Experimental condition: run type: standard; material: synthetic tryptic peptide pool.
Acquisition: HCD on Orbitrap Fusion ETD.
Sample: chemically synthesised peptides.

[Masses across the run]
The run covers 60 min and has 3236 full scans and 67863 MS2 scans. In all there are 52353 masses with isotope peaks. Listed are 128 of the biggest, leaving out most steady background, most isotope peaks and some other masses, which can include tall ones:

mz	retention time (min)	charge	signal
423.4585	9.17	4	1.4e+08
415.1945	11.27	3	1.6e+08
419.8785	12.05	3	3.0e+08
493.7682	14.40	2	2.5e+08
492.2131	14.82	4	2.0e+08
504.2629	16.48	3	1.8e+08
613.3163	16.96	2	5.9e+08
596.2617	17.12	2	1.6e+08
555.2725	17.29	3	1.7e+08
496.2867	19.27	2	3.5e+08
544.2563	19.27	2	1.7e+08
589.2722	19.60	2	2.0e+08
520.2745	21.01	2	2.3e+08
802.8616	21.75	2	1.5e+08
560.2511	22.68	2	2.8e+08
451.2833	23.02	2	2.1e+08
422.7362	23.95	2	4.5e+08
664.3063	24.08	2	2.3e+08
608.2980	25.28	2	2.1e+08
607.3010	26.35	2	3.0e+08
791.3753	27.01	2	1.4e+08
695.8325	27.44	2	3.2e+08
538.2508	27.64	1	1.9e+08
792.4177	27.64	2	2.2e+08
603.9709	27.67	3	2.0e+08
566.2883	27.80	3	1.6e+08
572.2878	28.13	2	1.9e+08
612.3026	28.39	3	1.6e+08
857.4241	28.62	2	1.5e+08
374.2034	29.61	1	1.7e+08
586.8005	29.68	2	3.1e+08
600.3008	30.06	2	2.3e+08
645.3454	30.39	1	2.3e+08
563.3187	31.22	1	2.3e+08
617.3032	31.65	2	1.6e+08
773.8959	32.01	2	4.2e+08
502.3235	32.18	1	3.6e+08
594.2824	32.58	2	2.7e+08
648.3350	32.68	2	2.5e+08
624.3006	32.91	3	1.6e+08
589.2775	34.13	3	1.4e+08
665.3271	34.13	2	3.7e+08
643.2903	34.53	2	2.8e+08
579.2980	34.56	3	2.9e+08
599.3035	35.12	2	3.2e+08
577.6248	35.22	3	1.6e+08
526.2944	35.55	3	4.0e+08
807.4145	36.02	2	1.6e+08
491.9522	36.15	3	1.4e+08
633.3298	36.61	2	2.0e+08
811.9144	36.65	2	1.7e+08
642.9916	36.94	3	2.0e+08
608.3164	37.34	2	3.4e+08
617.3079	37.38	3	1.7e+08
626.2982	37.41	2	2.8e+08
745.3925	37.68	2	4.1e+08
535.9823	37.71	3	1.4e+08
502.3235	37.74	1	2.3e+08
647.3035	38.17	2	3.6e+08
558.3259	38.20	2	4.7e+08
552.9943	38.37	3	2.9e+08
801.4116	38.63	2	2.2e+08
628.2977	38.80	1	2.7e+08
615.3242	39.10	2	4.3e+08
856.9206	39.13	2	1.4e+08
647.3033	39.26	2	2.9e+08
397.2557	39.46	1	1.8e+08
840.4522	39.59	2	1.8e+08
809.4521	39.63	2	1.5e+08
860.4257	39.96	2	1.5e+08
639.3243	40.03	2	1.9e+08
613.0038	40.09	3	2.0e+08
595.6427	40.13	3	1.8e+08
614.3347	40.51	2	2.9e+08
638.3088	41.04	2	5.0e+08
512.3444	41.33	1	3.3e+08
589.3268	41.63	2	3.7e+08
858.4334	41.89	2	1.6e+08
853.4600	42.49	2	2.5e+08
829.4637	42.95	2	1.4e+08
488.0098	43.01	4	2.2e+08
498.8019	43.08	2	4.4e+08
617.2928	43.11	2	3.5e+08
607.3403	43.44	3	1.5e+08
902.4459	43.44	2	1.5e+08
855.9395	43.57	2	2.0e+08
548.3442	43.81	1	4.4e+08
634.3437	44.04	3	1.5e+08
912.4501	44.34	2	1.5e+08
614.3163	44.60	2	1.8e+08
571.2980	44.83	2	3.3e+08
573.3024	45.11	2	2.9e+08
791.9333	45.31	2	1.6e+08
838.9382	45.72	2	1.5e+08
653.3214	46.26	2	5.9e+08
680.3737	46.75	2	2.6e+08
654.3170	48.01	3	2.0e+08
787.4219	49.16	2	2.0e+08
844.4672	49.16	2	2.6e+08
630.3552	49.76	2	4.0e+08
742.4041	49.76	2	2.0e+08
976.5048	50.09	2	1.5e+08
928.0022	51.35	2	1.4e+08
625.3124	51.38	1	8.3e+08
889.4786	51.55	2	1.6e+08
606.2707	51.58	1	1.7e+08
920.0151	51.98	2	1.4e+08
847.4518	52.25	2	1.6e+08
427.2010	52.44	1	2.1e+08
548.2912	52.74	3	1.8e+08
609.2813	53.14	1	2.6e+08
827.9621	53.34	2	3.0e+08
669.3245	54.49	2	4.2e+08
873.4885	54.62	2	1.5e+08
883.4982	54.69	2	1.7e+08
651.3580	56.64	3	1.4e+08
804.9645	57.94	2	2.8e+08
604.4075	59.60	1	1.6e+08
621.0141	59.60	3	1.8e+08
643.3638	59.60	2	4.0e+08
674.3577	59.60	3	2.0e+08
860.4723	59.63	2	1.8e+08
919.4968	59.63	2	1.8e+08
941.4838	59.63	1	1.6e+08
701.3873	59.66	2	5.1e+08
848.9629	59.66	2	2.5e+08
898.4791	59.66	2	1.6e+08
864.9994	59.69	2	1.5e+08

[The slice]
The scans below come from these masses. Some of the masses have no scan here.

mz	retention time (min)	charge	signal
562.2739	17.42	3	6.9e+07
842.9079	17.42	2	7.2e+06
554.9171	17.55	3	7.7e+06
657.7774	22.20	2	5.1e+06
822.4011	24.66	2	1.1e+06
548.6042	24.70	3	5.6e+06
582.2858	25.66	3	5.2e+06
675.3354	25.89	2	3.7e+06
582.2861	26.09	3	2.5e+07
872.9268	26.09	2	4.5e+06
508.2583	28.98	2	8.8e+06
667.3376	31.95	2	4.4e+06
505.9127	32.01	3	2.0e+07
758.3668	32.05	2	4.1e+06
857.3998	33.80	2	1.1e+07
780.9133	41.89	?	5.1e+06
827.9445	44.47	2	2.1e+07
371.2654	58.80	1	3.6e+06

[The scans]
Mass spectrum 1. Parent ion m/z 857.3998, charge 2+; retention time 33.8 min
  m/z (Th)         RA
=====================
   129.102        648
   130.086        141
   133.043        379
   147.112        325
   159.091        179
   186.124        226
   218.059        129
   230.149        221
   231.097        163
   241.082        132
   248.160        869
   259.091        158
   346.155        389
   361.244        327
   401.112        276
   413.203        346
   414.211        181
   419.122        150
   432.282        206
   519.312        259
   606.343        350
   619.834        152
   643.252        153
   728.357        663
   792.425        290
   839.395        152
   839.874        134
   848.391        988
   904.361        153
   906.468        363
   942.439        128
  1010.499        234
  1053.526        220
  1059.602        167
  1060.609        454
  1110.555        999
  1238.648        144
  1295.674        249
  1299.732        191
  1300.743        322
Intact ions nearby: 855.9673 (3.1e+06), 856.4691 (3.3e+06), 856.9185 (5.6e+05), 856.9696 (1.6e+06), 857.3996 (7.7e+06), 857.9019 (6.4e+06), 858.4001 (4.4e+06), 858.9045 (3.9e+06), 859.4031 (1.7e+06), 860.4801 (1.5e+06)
Fragment matches: y1-H2O at 129.10 | y1-NH3 at 130.09 | immonium C(cam) at 133.04 | y1 at 147.11 | immonium W at 159.09 | internal GK at 186.12 | internal C(+57.02)G at 218.06 | y2-H2O at 230.15 | a2 at 231.10 | b2-H2O at 241.08 | y2 at 248.16 | b2 at 259.09 | internal C(+57.02)GK at 346.16 | y3 at 361.24 | b3-H2O at 401.11 | b3 at 419.12 | y4 at 432.28 | y5 at 519.31 | y6 at 606.34 | y11 2+ at 619.83 | b6-H2O at 643.25 | y13 2+ at 728.36 | y7 at 792.43 | p-H2O 2+ at 848.39 | b8-H2O at 904.36 | y8 at 906.47 | y9 at 1053.53 | y10 at 1110.56 | y11 at 1238.65 | y12 at 1295.67
Top hit: EEC(+57.02)GKGFNWSSALTK - almost certain

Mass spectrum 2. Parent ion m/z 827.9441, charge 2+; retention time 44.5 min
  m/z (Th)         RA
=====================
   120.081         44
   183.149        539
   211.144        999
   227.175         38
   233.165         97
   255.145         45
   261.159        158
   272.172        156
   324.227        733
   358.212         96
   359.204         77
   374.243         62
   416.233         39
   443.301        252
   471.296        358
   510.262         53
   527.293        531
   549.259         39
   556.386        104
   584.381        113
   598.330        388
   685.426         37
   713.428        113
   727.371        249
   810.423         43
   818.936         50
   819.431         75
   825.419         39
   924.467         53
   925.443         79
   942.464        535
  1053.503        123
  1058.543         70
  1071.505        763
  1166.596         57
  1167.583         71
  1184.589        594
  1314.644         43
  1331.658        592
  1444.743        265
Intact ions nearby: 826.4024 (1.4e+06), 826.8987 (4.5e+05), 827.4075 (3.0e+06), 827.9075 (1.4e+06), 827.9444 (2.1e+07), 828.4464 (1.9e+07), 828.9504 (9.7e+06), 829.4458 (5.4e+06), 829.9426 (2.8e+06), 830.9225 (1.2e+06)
Fragment matches: immonium F at 120.08 | a2 at 183.15 | b2 at 211.14 | internal LL at 227.18 | internal LF-CO at 233.17 | y2-NH3 at 255.15 | internal LF at 261.16 | y2 at 272.17 | b3 at 324.23 | y3 at 359.20 | internal LLF at 374.24 | a4 at 443.30 | b4 at 471.30 | y5-NH3 at 510.26 | y5 at 527.29 | a5 at 556.39 | b5 at 584.38 | y6 at 598.33 | a6 at 685.43 | b6 at 713.43 | y7 at 727.37 | p-H2O 2+ at 818.94 | p-NH3 2+ at 819.43 | y9-NH3 at 925.44 | y9 at 942.46 | y10-H2O at 1053.50 | y10 at 1071.51 | y11 at 1184.59 | y12 at 1331.66 | y13 at 1444.74
Top hit: PLLFLENTEAPASPR - almost certain

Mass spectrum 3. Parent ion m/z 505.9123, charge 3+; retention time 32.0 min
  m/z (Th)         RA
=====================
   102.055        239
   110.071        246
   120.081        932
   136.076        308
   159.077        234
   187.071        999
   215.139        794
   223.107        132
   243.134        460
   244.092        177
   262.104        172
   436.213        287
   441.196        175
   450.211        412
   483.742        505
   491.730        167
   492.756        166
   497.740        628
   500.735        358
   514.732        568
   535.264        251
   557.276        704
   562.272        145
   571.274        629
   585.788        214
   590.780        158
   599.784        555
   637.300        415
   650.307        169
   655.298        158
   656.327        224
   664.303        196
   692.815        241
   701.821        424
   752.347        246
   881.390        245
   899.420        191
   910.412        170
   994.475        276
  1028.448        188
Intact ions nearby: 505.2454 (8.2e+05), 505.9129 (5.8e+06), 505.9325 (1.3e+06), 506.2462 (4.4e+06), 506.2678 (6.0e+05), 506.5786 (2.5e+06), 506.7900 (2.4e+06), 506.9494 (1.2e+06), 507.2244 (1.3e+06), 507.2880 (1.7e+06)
Fragment matches: immonium E at 102.06 | immonium H at 110.07 | immonium F at 120.08 | immonium Y at 136.08 | y2-H2O at 187.07 | a2 at 215.14 | b2 at 243.13 | y3-H2O at 244.09 | y3 at 262.10 | b8 2+ at 497.74 | b9-H2O 2+ at 562.27 | b9 2+ at 571.27 | y11 2+ at 637.30 | b11 2+ at 656.33 | y12-H2O 2+ at 692.82 | y12 2+ at 701.82 | y8 at 910.41 | b8 at 994.48
Top hit: IESYLHNHFIGEG - almost certain

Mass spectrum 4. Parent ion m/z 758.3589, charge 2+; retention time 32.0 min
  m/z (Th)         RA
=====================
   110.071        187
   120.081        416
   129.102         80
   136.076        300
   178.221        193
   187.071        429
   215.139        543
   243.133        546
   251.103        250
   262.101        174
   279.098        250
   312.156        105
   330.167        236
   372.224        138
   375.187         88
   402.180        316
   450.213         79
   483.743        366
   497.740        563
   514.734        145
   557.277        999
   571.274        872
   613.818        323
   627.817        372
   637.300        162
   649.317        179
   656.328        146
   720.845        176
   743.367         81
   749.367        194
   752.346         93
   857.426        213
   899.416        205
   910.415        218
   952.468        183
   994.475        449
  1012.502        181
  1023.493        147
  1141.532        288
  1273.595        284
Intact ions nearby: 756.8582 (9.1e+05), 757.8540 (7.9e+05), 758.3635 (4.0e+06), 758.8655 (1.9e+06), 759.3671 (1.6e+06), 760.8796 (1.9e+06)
Same neutral mass as scan 3, at another charge and at about the same time. The peaks in common include scan 3's b2, b8, b8 2+, b9 2+, b11 2+, y3, y8 and y11 2+.
Fragment matches: immonium H at 110.07 | immonium F at 120.08 | immonium Y at 136.08 | y2-H2O at 187.07 | a2 at 215.14 | b2 at 243.13 | internal SY at 251.10 | y3 at 262.10 | b3-H2O at 312.16 | b3 at 330.17 | y4 at 375.19 | b8 2+ at 497.74 | b9 2+ at 571.27 | b10 2+ at 627.82 | y11 2+ at 637.30 | b11 2+ at 656.33 | b12 2+ at 720.85 | b6 at 743.37 | p-H2O 2+ at 749.37 | b7 at 857.43 | y8 at 910.42 | b8 at 994.48 | y9 at 1023.49 | b9 at 1141.53 | y11 at 1273.60
Top hit: IESYLHNHFIGEG - highly likely

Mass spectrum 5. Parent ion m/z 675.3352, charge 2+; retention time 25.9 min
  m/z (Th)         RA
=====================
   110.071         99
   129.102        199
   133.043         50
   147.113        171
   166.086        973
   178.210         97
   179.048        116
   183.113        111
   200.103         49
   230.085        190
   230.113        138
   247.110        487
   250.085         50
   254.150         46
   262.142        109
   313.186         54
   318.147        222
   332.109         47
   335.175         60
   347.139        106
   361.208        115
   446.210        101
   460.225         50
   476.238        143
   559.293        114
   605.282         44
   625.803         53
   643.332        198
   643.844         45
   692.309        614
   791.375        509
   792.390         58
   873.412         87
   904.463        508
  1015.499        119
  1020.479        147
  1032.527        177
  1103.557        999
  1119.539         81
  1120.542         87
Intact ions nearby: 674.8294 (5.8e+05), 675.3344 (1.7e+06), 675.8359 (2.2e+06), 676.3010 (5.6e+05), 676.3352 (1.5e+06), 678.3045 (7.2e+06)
Fragment matches: y1-H2O at 129.10 | y1 at 147.11 | b2-CH4SO at 183.11 | internal AQ at 200.10 | b2 at 247.11 | b3-CH4SO at 254.15 | y2 at 262.14 | internal AQL at 313.19 | b3 at 318.15 | internal SED at 332.11 | y3 at 361.21 | b4 at 446.21 | y4 at 476.24 | b5 at 559.29 | y5 at 605.28 | p-CH4SO 2+ at 643.33 | p-CH4SO 2+ isotope at 643.84 | y6 at 692.31 | y7 at 791.38 | y7 isotope at 792.39 | y8 at 904.46 | y9-NH3 at 1015.50 | y9 at 1032.53 | y10 at 1103.56
Top hit: M(+15.99)VAQLVSEDVDK - almost certain

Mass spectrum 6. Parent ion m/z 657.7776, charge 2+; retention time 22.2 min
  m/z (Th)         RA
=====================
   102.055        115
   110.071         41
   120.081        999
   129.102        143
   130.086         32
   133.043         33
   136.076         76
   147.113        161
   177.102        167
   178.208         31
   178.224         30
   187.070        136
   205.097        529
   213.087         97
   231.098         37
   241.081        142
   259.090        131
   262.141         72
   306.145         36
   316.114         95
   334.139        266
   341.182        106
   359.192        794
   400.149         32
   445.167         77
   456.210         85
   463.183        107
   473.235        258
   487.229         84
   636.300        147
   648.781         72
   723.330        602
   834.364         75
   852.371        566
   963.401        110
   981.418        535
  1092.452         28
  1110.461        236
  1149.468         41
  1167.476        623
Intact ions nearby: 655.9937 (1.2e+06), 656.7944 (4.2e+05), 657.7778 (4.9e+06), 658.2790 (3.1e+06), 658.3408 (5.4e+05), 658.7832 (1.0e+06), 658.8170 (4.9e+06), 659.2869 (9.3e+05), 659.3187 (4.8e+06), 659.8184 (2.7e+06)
Fragment matches: immonium E at 102.06 | immonium F at 120.08 | y1-H2O at 129.10 | y1-NH3 at 130.09 | immonium Y at 136.08 | y1 at 147.11 | a2 at 177.10 | internal GE at 187.07 | b2 at 205.10 | internal PD at 213.09 | internal EE-CO at 231.10 | internal EE-H2O at 241.08 | internal EE at 259.09 | y2 at 262.14 | a3 at 306.15 | internal GEE at 316.11 | b3 at 334.14 | y3-H2O at 341.18 | y3 at 359.19 | b4-H2O at 445.17 | y4-NH3 at 456.21 | b4 at 463.18 | y4 at 473.24 | y5 at 636.30 | p-H2O 2+ at 648.78 | y6 at 723.33 | y7-H2O at 834.36 | y7 at 852.37 | y8-H2O at 963.40 | y8 at 981.42 | y9-H2O at 1092.45 | y9 at 1110.46 | y10-H2O at 1149.47 | y10 at 1167.48
Top hit: FGEEESYNPDK - almost certain

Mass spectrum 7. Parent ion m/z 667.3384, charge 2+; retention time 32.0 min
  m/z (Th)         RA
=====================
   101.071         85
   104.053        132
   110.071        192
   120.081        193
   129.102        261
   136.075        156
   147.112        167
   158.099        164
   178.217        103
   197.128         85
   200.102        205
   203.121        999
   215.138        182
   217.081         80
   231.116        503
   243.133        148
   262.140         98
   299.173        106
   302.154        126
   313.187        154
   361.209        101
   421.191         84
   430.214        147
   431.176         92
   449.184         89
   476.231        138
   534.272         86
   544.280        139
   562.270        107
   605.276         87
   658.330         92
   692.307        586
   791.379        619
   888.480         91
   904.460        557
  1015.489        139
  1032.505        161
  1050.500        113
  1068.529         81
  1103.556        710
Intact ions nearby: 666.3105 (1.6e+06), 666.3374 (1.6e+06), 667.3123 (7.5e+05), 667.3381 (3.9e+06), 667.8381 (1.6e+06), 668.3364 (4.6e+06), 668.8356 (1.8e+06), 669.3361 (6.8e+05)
Against scan 5, this peptide measures about 15.99 Da lighter. Shared peaks include scan 5's y3, y4, y5, y6, y7, y8, y9 and y10. Moved by the same mass: scan 5's b2 to 231.12, b3 to 302.15, b4 to 430.21.
Fragment matches: immonium Q at 101.07 | immonium M at 104.05 | y1-H2O at 129.10 | y1 at 147.11 | internal AQ at 200.10 | a2 at 203.12 | internal SE at 217.08 | b2 at 231.12 | y2 at 262.14 | internal VAQ at 299.17 | b3 at 302.15 | internal AQL at 313.19 | y3 at 361.21 | b4 at 430.21 | internal VSED at 431.18 | y4 at 476.23 | y5 at 605.28 | p-H2O 2+ at 658.33 | y6 at 692.31 | y7 at 791.38 | y8 at 904.46 | y9-NH3 at 1015.49 | y9 at 1032.51 | y10 at 1103.56
Top hit: MVAQLVSEDVDK - almost certain

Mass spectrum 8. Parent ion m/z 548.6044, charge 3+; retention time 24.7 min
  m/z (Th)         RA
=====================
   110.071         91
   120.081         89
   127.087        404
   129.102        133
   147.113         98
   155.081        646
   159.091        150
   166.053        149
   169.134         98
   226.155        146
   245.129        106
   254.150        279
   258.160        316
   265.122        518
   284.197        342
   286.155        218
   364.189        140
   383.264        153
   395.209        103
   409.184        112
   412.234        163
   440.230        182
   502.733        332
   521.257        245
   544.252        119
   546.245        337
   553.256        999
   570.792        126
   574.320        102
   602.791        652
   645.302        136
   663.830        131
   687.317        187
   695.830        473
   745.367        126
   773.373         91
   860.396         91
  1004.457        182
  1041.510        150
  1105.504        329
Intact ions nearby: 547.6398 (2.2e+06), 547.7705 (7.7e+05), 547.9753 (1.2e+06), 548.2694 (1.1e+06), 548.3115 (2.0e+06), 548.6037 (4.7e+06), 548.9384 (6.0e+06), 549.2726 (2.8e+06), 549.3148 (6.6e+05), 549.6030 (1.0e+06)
Fragment matches: immonium H at 110.07 | a2 at 127.09 | b2 at 155.08 | immonium W at 159.09 | a3 at 226.16 | b3 at 254.15 | internal VW-CO at 258.16 | internal VW at 286.16 | y3 at 409.18 | a4 at 412.23 | b4 at 440.23 | y9 2+ at 502.73 | y10-CH4SO 2+ at 521.26 | y10-H2O 2+ at 544.25 | y4 at 546.25 | y10 2+ at 553.26 | y11-CH4SO 2+ at 570.79 | y11 2+ at 602.79 | y12-CH4SO 2+ at 663.83 | y12-NH3 2+ at 687.32 | y12 2+ at 695.83 | y13 2+ at 745.37 | y6 at 773.37 | y7 at 860.40 | y9 at 1004.46 | y10-CH4SO at 1041.51 | y10 at 1105.50
Top hit: GPVWVTGSSQVHM(+15.99)SR - almost certain

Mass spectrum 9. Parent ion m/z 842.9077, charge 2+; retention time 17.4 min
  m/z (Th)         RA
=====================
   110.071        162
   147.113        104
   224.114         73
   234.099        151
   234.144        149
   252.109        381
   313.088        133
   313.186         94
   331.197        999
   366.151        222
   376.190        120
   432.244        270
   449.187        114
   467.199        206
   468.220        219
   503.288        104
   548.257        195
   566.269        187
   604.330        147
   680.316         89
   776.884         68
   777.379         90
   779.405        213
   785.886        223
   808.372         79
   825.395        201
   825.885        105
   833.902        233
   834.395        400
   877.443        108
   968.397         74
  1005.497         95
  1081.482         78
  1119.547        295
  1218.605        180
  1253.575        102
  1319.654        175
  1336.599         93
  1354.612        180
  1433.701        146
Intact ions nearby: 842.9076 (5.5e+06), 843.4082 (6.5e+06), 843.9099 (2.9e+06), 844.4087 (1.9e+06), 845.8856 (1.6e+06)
Fragment matches: immonium H at 110.07 | y1 at 147.11 | a3 at 224.11 | b3-H2O at 234.10 | y2 at 234.14 | b3 at 252.11 | y3-H2O at 313.19 | y3 at 331.20 | b4 at 366.15 | y4 at 432.24 | b5-H2O at 449.19 | b5 at 467.20 | y5 at 503.29 | b6-H2O at 548.26 | b6 at 566.27 | y6 at 604.33 | b7 at 680.32 | y14-H2O 2+ at 776.88 | y14-NH3 2+ at 777.38 | y14 2+ at 785.89 | b8 at 808.37 | p-H2O 2+ at 833.90 | p-NH3 2+ at 834.40 | y8 at 877.44 | b9 at 968.40 | y9 at 1005.50 | b10 at 1081.48 | y10 at 1119.55 | y11 at 1218.61 | b12 at 1253.58 | y12 at 1319.65 | b13-H2O at 1336.60 | b13 at 1354.61 | y13 at 1433.70
Top hit: GGHNTVNQC(+57.02)LTATPSK - almost certain

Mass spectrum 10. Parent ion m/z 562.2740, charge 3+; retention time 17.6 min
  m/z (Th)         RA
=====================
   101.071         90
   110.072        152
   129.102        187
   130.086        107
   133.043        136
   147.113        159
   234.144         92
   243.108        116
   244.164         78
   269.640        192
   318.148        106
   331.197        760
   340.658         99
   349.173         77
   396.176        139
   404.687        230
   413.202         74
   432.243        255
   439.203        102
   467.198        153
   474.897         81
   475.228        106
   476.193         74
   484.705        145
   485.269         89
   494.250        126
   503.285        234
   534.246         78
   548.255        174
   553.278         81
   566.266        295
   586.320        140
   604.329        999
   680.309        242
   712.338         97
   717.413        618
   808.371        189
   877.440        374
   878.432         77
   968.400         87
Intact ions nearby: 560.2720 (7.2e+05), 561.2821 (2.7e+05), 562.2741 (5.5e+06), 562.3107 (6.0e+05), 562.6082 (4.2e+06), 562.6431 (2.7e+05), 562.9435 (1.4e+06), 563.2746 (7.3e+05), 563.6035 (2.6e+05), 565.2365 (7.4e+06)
The same neutral mass as scan 9, at another charge and at about the same time. Recurring here: that scan's b9, y1, y2, y3, y4, y5, y6 and y8.
Fragment matches: immonium Q at 101.07 | immonium H at 110.07 | y1-H2O at 129.10 | y1-NH3 at 130.09 | immonium C(cam) at 133.04 | y1 at 147.11 | y2 at 234.14 | internal NQ at 243.11 | y3 at 331.20 | b7 2+ at 340.66 | b8-NH3 2+ at 396.18 | b8 2+ at 404.69 | y4 at 432.24 | a5 at 439.20 | b5 at 467.20 | b9-NH3 2+ at 476.19 | b9 2+ at 484.71 | y5-H2O at 485.27 | y9-H2O 2+ at 494.25 | y5 at 503.29 | b6-H2O at 548.26 | b6 at 566.27 | y6-H2O at 586.32 | y6 at 604.33 | b7 at 680.31 | y7 at 717.41 | b8 at 808.37 | y8 at 877.44 | y8 isotope at 878.43 | b9 at 968.40
Top hit: GGHNTVNQC(+57.02)LTATPSK - almost certain

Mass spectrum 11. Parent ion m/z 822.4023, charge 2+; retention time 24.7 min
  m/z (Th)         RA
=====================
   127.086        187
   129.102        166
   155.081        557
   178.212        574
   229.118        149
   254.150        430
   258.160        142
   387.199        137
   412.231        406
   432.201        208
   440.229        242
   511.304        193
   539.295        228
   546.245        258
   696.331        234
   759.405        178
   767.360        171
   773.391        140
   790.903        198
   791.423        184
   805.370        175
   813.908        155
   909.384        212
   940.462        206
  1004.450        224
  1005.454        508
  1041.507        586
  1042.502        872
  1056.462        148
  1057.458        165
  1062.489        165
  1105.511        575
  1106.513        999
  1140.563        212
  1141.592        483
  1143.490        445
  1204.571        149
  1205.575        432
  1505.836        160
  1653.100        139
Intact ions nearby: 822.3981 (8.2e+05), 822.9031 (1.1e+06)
Same neutral mass as scan 8, in a different charge state and at about the same time. Recurring here: that scan's b2, b3, b4, y4, y9 and y10.
Fragment matches: a2 at 127.09 | b2 at 155.08 | b3 at 254.15 | internal WVT at 387.20 | a4 at 412.23 | b4 at 440.23 | a5 at 511.30 | b5 at 539.30 | y4 at 546.25 | y9-CH4SO at 940.46 | y9 at 1004.45 | y10-CH4SO at 1041.51 | y10 at 1105.51 | y11-CH4SO at 1140.56 | y11 at 1204.57
Top hit: GPVWVTGSSQVHM(+15.99)SR - almost certain

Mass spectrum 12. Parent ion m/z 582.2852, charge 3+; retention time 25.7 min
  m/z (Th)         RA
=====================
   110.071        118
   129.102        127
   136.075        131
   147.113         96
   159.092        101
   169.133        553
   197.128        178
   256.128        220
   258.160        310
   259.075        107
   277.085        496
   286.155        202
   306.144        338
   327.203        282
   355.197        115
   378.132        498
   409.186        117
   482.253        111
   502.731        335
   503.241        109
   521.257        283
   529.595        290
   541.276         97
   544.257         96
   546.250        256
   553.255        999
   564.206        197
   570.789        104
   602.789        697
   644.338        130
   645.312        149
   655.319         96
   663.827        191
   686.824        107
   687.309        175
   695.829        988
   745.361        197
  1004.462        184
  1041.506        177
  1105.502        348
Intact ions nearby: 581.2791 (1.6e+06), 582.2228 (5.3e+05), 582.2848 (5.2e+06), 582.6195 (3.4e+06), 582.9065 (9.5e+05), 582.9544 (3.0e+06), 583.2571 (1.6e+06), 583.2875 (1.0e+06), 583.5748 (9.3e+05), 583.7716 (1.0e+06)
Compared with scan 8, the neutral mass is about 101.04 Da heavier. The peaks in common include that scan's y3, y9, y9 2+, y10, y10 2+, y11 2+, y12 2+ and y13 2+. Moved by the same mass: that scan's b2 to 256.13 (b3 here), b3 to 355.20 (b4 here), b4 to 541.28 (b5 here).
Fragment matches: immonium H at 110.07 | immonium W at 159.09 | internal PV-CO at 169.13 | internal PV at 197.13 | b3 at 256.13 | internal VW-CO at 258.16 | internal VW at 286.16 | a4 at 327.20 | b4 at 355.20 | y3 at 409.19 | y4-CH4SO at 482.25 | y9 2+ at 502.73 | y9 2+ isotope at 503.24 | y10-CH4SO 2+ at 521.26 | y14 3+ at 529.60 | b5 at 541.28 | y10 2+ at 553.26 | y11-CH4SO 2+ at 570.79 | y11 2+ at 602.79 | y5 at 645.31 | y12-CH4SO 2+ at 663.83 | y12-H2O 2+ at 686.82 | y12-NH3 2+ at 687.31 | y12 2+ at 695.83 | y13 2+ at 745.36 | y9 at 1004.46 | y10-CH4SO at 1041.51 | y10 at 1105.50
Top hit: TGPVWVTGSSQVHM(+15.99)SR - almost certain

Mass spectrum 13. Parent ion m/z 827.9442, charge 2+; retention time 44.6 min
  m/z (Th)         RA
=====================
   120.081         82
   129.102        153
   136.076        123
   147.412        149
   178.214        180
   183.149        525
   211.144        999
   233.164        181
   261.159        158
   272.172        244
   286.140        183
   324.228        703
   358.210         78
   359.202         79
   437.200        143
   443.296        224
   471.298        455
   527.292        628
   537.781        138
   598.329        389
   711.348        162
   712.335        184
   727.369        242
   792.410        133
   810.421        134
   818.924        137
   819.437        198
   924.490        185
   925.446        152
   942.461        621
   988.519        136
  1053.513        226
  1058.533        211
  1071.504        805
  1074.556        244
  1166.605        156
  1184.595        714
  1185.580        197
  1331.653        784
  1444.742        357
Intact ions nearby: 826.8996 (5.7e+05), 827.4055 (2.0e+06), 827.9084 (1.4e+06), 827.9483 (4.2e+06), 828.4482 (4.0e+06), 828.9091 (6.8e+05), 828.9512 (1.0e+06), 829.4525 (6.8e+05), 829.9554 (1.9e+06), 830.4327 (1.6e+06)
Same precursor as scan 2 and at about the same time. Recurring here: that scan's y5, y6, y7, y9, y10, y11, y12 and y13.
Fragment matches: immonium F at 120.08 | a2 at 183.15 | b2 at 211.14 | internal LF-CO at 233.16 | internal LF at 261.16 | y2 at 272.17 | b3 at 324.23 | y3 at 359.20 | a4 at 443.30 | b4 at 471.30 | y5 at 527.29 | y6 at 598.33 | y7 at 727.37 | p-NH3 2+ at 819.44 | y9 at 942.46 | y10 at 1071.50 | y11 at 1184.60 | y11 isotope at 1185.58 | y12 at 1331.65 | y13 at 1444.74
Top hit: PLLFLENTEAPASPR - almost certain

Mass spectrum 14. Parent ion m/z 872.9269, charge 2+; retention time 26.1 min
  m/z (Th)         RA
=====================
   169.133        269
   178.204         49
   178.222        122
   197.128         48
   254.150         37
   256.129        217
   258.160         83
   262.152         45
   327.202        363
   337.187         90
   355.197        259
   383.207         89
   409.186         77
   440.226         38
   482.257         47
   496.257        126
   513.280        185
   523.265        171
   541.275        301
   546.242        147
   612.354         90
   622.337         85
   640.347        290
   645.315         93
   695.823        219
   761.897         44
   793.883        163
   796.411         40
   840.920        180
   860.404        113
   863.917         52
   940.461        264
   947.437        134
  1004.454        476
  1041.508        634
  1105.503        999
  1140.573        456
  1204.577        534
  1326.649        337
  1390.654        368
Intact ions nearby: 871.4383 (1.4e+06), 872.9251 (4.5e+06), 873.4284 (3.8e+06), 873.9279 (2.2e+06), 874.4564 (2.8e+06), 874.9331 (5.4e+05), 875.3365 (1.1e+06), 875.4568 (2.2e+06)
The same neutral mass as scan 12, in a different charge state and at about the same time. Recurring here: that scan's b3, b4, b5, y3, y5, y9, y10 and y12 2+.
Fragment matches: internal PV-CO at 169.13 | internal PV at 197.13 | internal GPV at 254.15 | b3 at 256.13 | y2 at 262.15 | a4 at 327.20 | b4-H2O at 337.19 | b4 at 355.20 | internal PVW at 383.21 | y3 at 409.19 | internal GPVW at 440.23 | a5 at 513.28 | b5-H2O at 523.27 | b5 at 541.28 | y4 at 546.24 | a6 at 612.35 | b6-H2O at 622.34 | b6 at 640.35 | y5 at 645.32 | y12 2+ at 695.82 | y14-CH4SO 2+ at 761.90 | y14 2+ at 793.88 | y7-CH4SO at 796.41 | p-CH4SO 2+ at 840.92 | y7 at 860.40 | p-H2O 2+ at 863.92 | y9-CH4SO at 940.46 | y8 at 947.44 | y9 at 1004.45 | y10-CH4SO at 1041.51 | y10 at 1105.50 | y11-CH4SO at 1140.57 | y11 at 1204.58 | y12-CH4SO at 1326.65 | y12 at 1390.65
Top hit: TGPVWVTGSSQVHM(+15.99)SR - almost certain

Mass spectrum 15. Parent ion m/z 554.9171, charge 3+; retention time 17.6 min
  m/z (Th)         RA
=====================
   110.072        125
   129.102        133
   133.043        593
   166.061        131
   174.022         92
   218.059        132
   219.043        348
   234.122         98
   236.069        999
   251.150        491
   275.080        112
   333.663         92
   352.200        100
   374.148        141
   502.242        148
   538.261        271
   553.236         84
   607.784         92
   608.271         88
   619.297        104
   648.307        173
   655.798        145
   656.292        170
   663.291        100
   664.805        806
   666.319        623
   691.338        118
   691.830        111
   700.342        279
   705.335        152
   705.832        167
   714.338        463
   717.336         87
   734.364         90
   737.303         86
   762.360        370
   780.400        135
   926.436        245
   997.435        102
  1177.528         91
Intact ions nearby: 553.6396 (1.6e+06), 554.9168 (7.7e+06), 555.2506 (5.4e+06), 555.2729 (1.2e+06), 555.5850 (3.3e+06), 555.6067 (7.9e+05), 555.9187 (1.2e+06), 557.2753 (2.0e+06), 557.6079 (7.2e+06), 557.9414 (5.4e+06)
Fragment matches: immonium H at 110.07 | immonium C(cam) at 133.04 | y2-H2O at 218.06 | y2 at 236.07 | b2 at 251.15 | internal C(+57.02)N at 275.08 | b6 2+ at 333.66 | b3 at 352.20 | internal C(+57.02)NV at 374.15 | internal KC(+57.02)NV at 502.24 | b5 at 538.26 | b10 2+ at 607.78 | b6-H2O at 648.31 | b11-H2O 2+ at 655.80 | b11-H2O 2+ isotope at 656.29 | internal PYKC(+57.02)N at 663.29 | b11 2+ at 664.81 | b6 at 666.32 | b12-H2O 2+ at 705.34 | b12-NH3 2+ at 705.83 | b12 2+ at 714.34 | y6 at 737.30 | internal PYKC(+57.02)NV at 762.36 | b8 at 926.44
Top hit: IHTGEQPYKC(+57.02)NVC(+57.02)G - almost certain

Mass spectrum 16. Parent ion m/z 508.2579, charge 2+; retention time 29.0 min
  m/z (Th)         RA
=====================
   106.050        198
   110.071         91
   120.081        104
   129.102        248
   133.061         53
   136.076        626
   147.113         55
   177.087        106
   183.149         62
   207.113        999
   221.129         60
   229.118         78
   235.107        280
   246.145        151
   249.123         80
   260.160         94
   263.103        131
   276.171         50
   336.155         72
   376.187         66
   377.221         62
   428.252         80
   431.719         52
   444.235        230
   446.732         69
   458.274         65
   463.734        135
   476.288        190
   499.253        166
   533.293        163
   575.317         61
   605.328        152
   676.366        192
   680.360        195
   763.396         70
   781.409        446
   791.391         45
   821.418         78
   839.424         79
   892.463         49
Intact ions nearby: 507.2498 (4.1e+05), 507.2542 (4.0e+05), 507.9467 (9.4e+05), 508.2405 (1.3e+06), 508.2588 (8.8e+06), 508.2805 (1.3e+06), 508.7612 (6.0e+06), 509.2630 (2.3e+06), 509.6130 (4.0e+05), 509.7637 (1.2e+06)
Fragment matches: y1 at 106.05 | immonium F at 120.08 | immonium Y at 136.08 | y2 at 177.09 | a2 at 207.11 | internal TF-CO at 221.13 | internal VE at 229.12 | b2 at 235.11 | internal TF at 249.12 | internal FK at 276.17 | b3 at 336.16 | internal TFK at 377.22 | internal KVEA at 428.25 | b8-H2O 2+ at 446.73 | y8-H2O 2+ at 463.73 | internal TFKV at 476.29 | p-H2O 2+ at 499.25 | y5 at 533.29 | y6 at 680.36 | y7-H2O at 763.40 | y7 at 781.41 | b7-H2O at 821.42 | b7 at 839.42 | b8-H2O at 892.46
Top hit: AYTFKVEAS - almost certain

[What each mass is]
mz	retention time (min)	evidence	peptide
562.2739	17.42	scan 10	GGHNTVNQC(+57.02)LTATPSK
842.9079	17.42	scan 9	GGHNTVNQC(+57.02)LTATPSK
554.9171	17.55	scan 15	IHTGEQPYKC(+57.02)NVC(+57.02)G
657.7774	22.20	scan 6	FGEEESYNPDK
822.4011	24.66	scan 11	GPVWVTGSSQVHM(+15.99)SR
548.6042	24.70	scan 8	GPVWVTGSSQVHM(+15.99)SR
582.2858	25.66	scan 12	TGPVWVTGSSQVHM(+15.99)SR
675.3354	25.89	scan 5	M(+15.99)VAQLVSEDVDK
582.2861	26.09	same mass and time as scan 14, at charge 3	TGPVWVTGSSQVHM(+15.99)SR
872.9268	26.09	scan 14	TGPVWVTGSSQVHM(+15.99)SR
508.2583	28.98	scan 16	AYTFKVEAS
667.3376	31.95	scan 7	MVAQLVSEDVDK
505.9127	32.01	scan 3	IESYLHNHFIGEG
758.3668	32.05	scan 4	IESYLHNHFIGEG
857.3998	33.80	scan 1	EEC(+57.02)GKGFNWSSALTK
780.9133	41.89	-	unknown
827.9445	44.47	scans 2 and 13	PLLFLENTEAPASPR
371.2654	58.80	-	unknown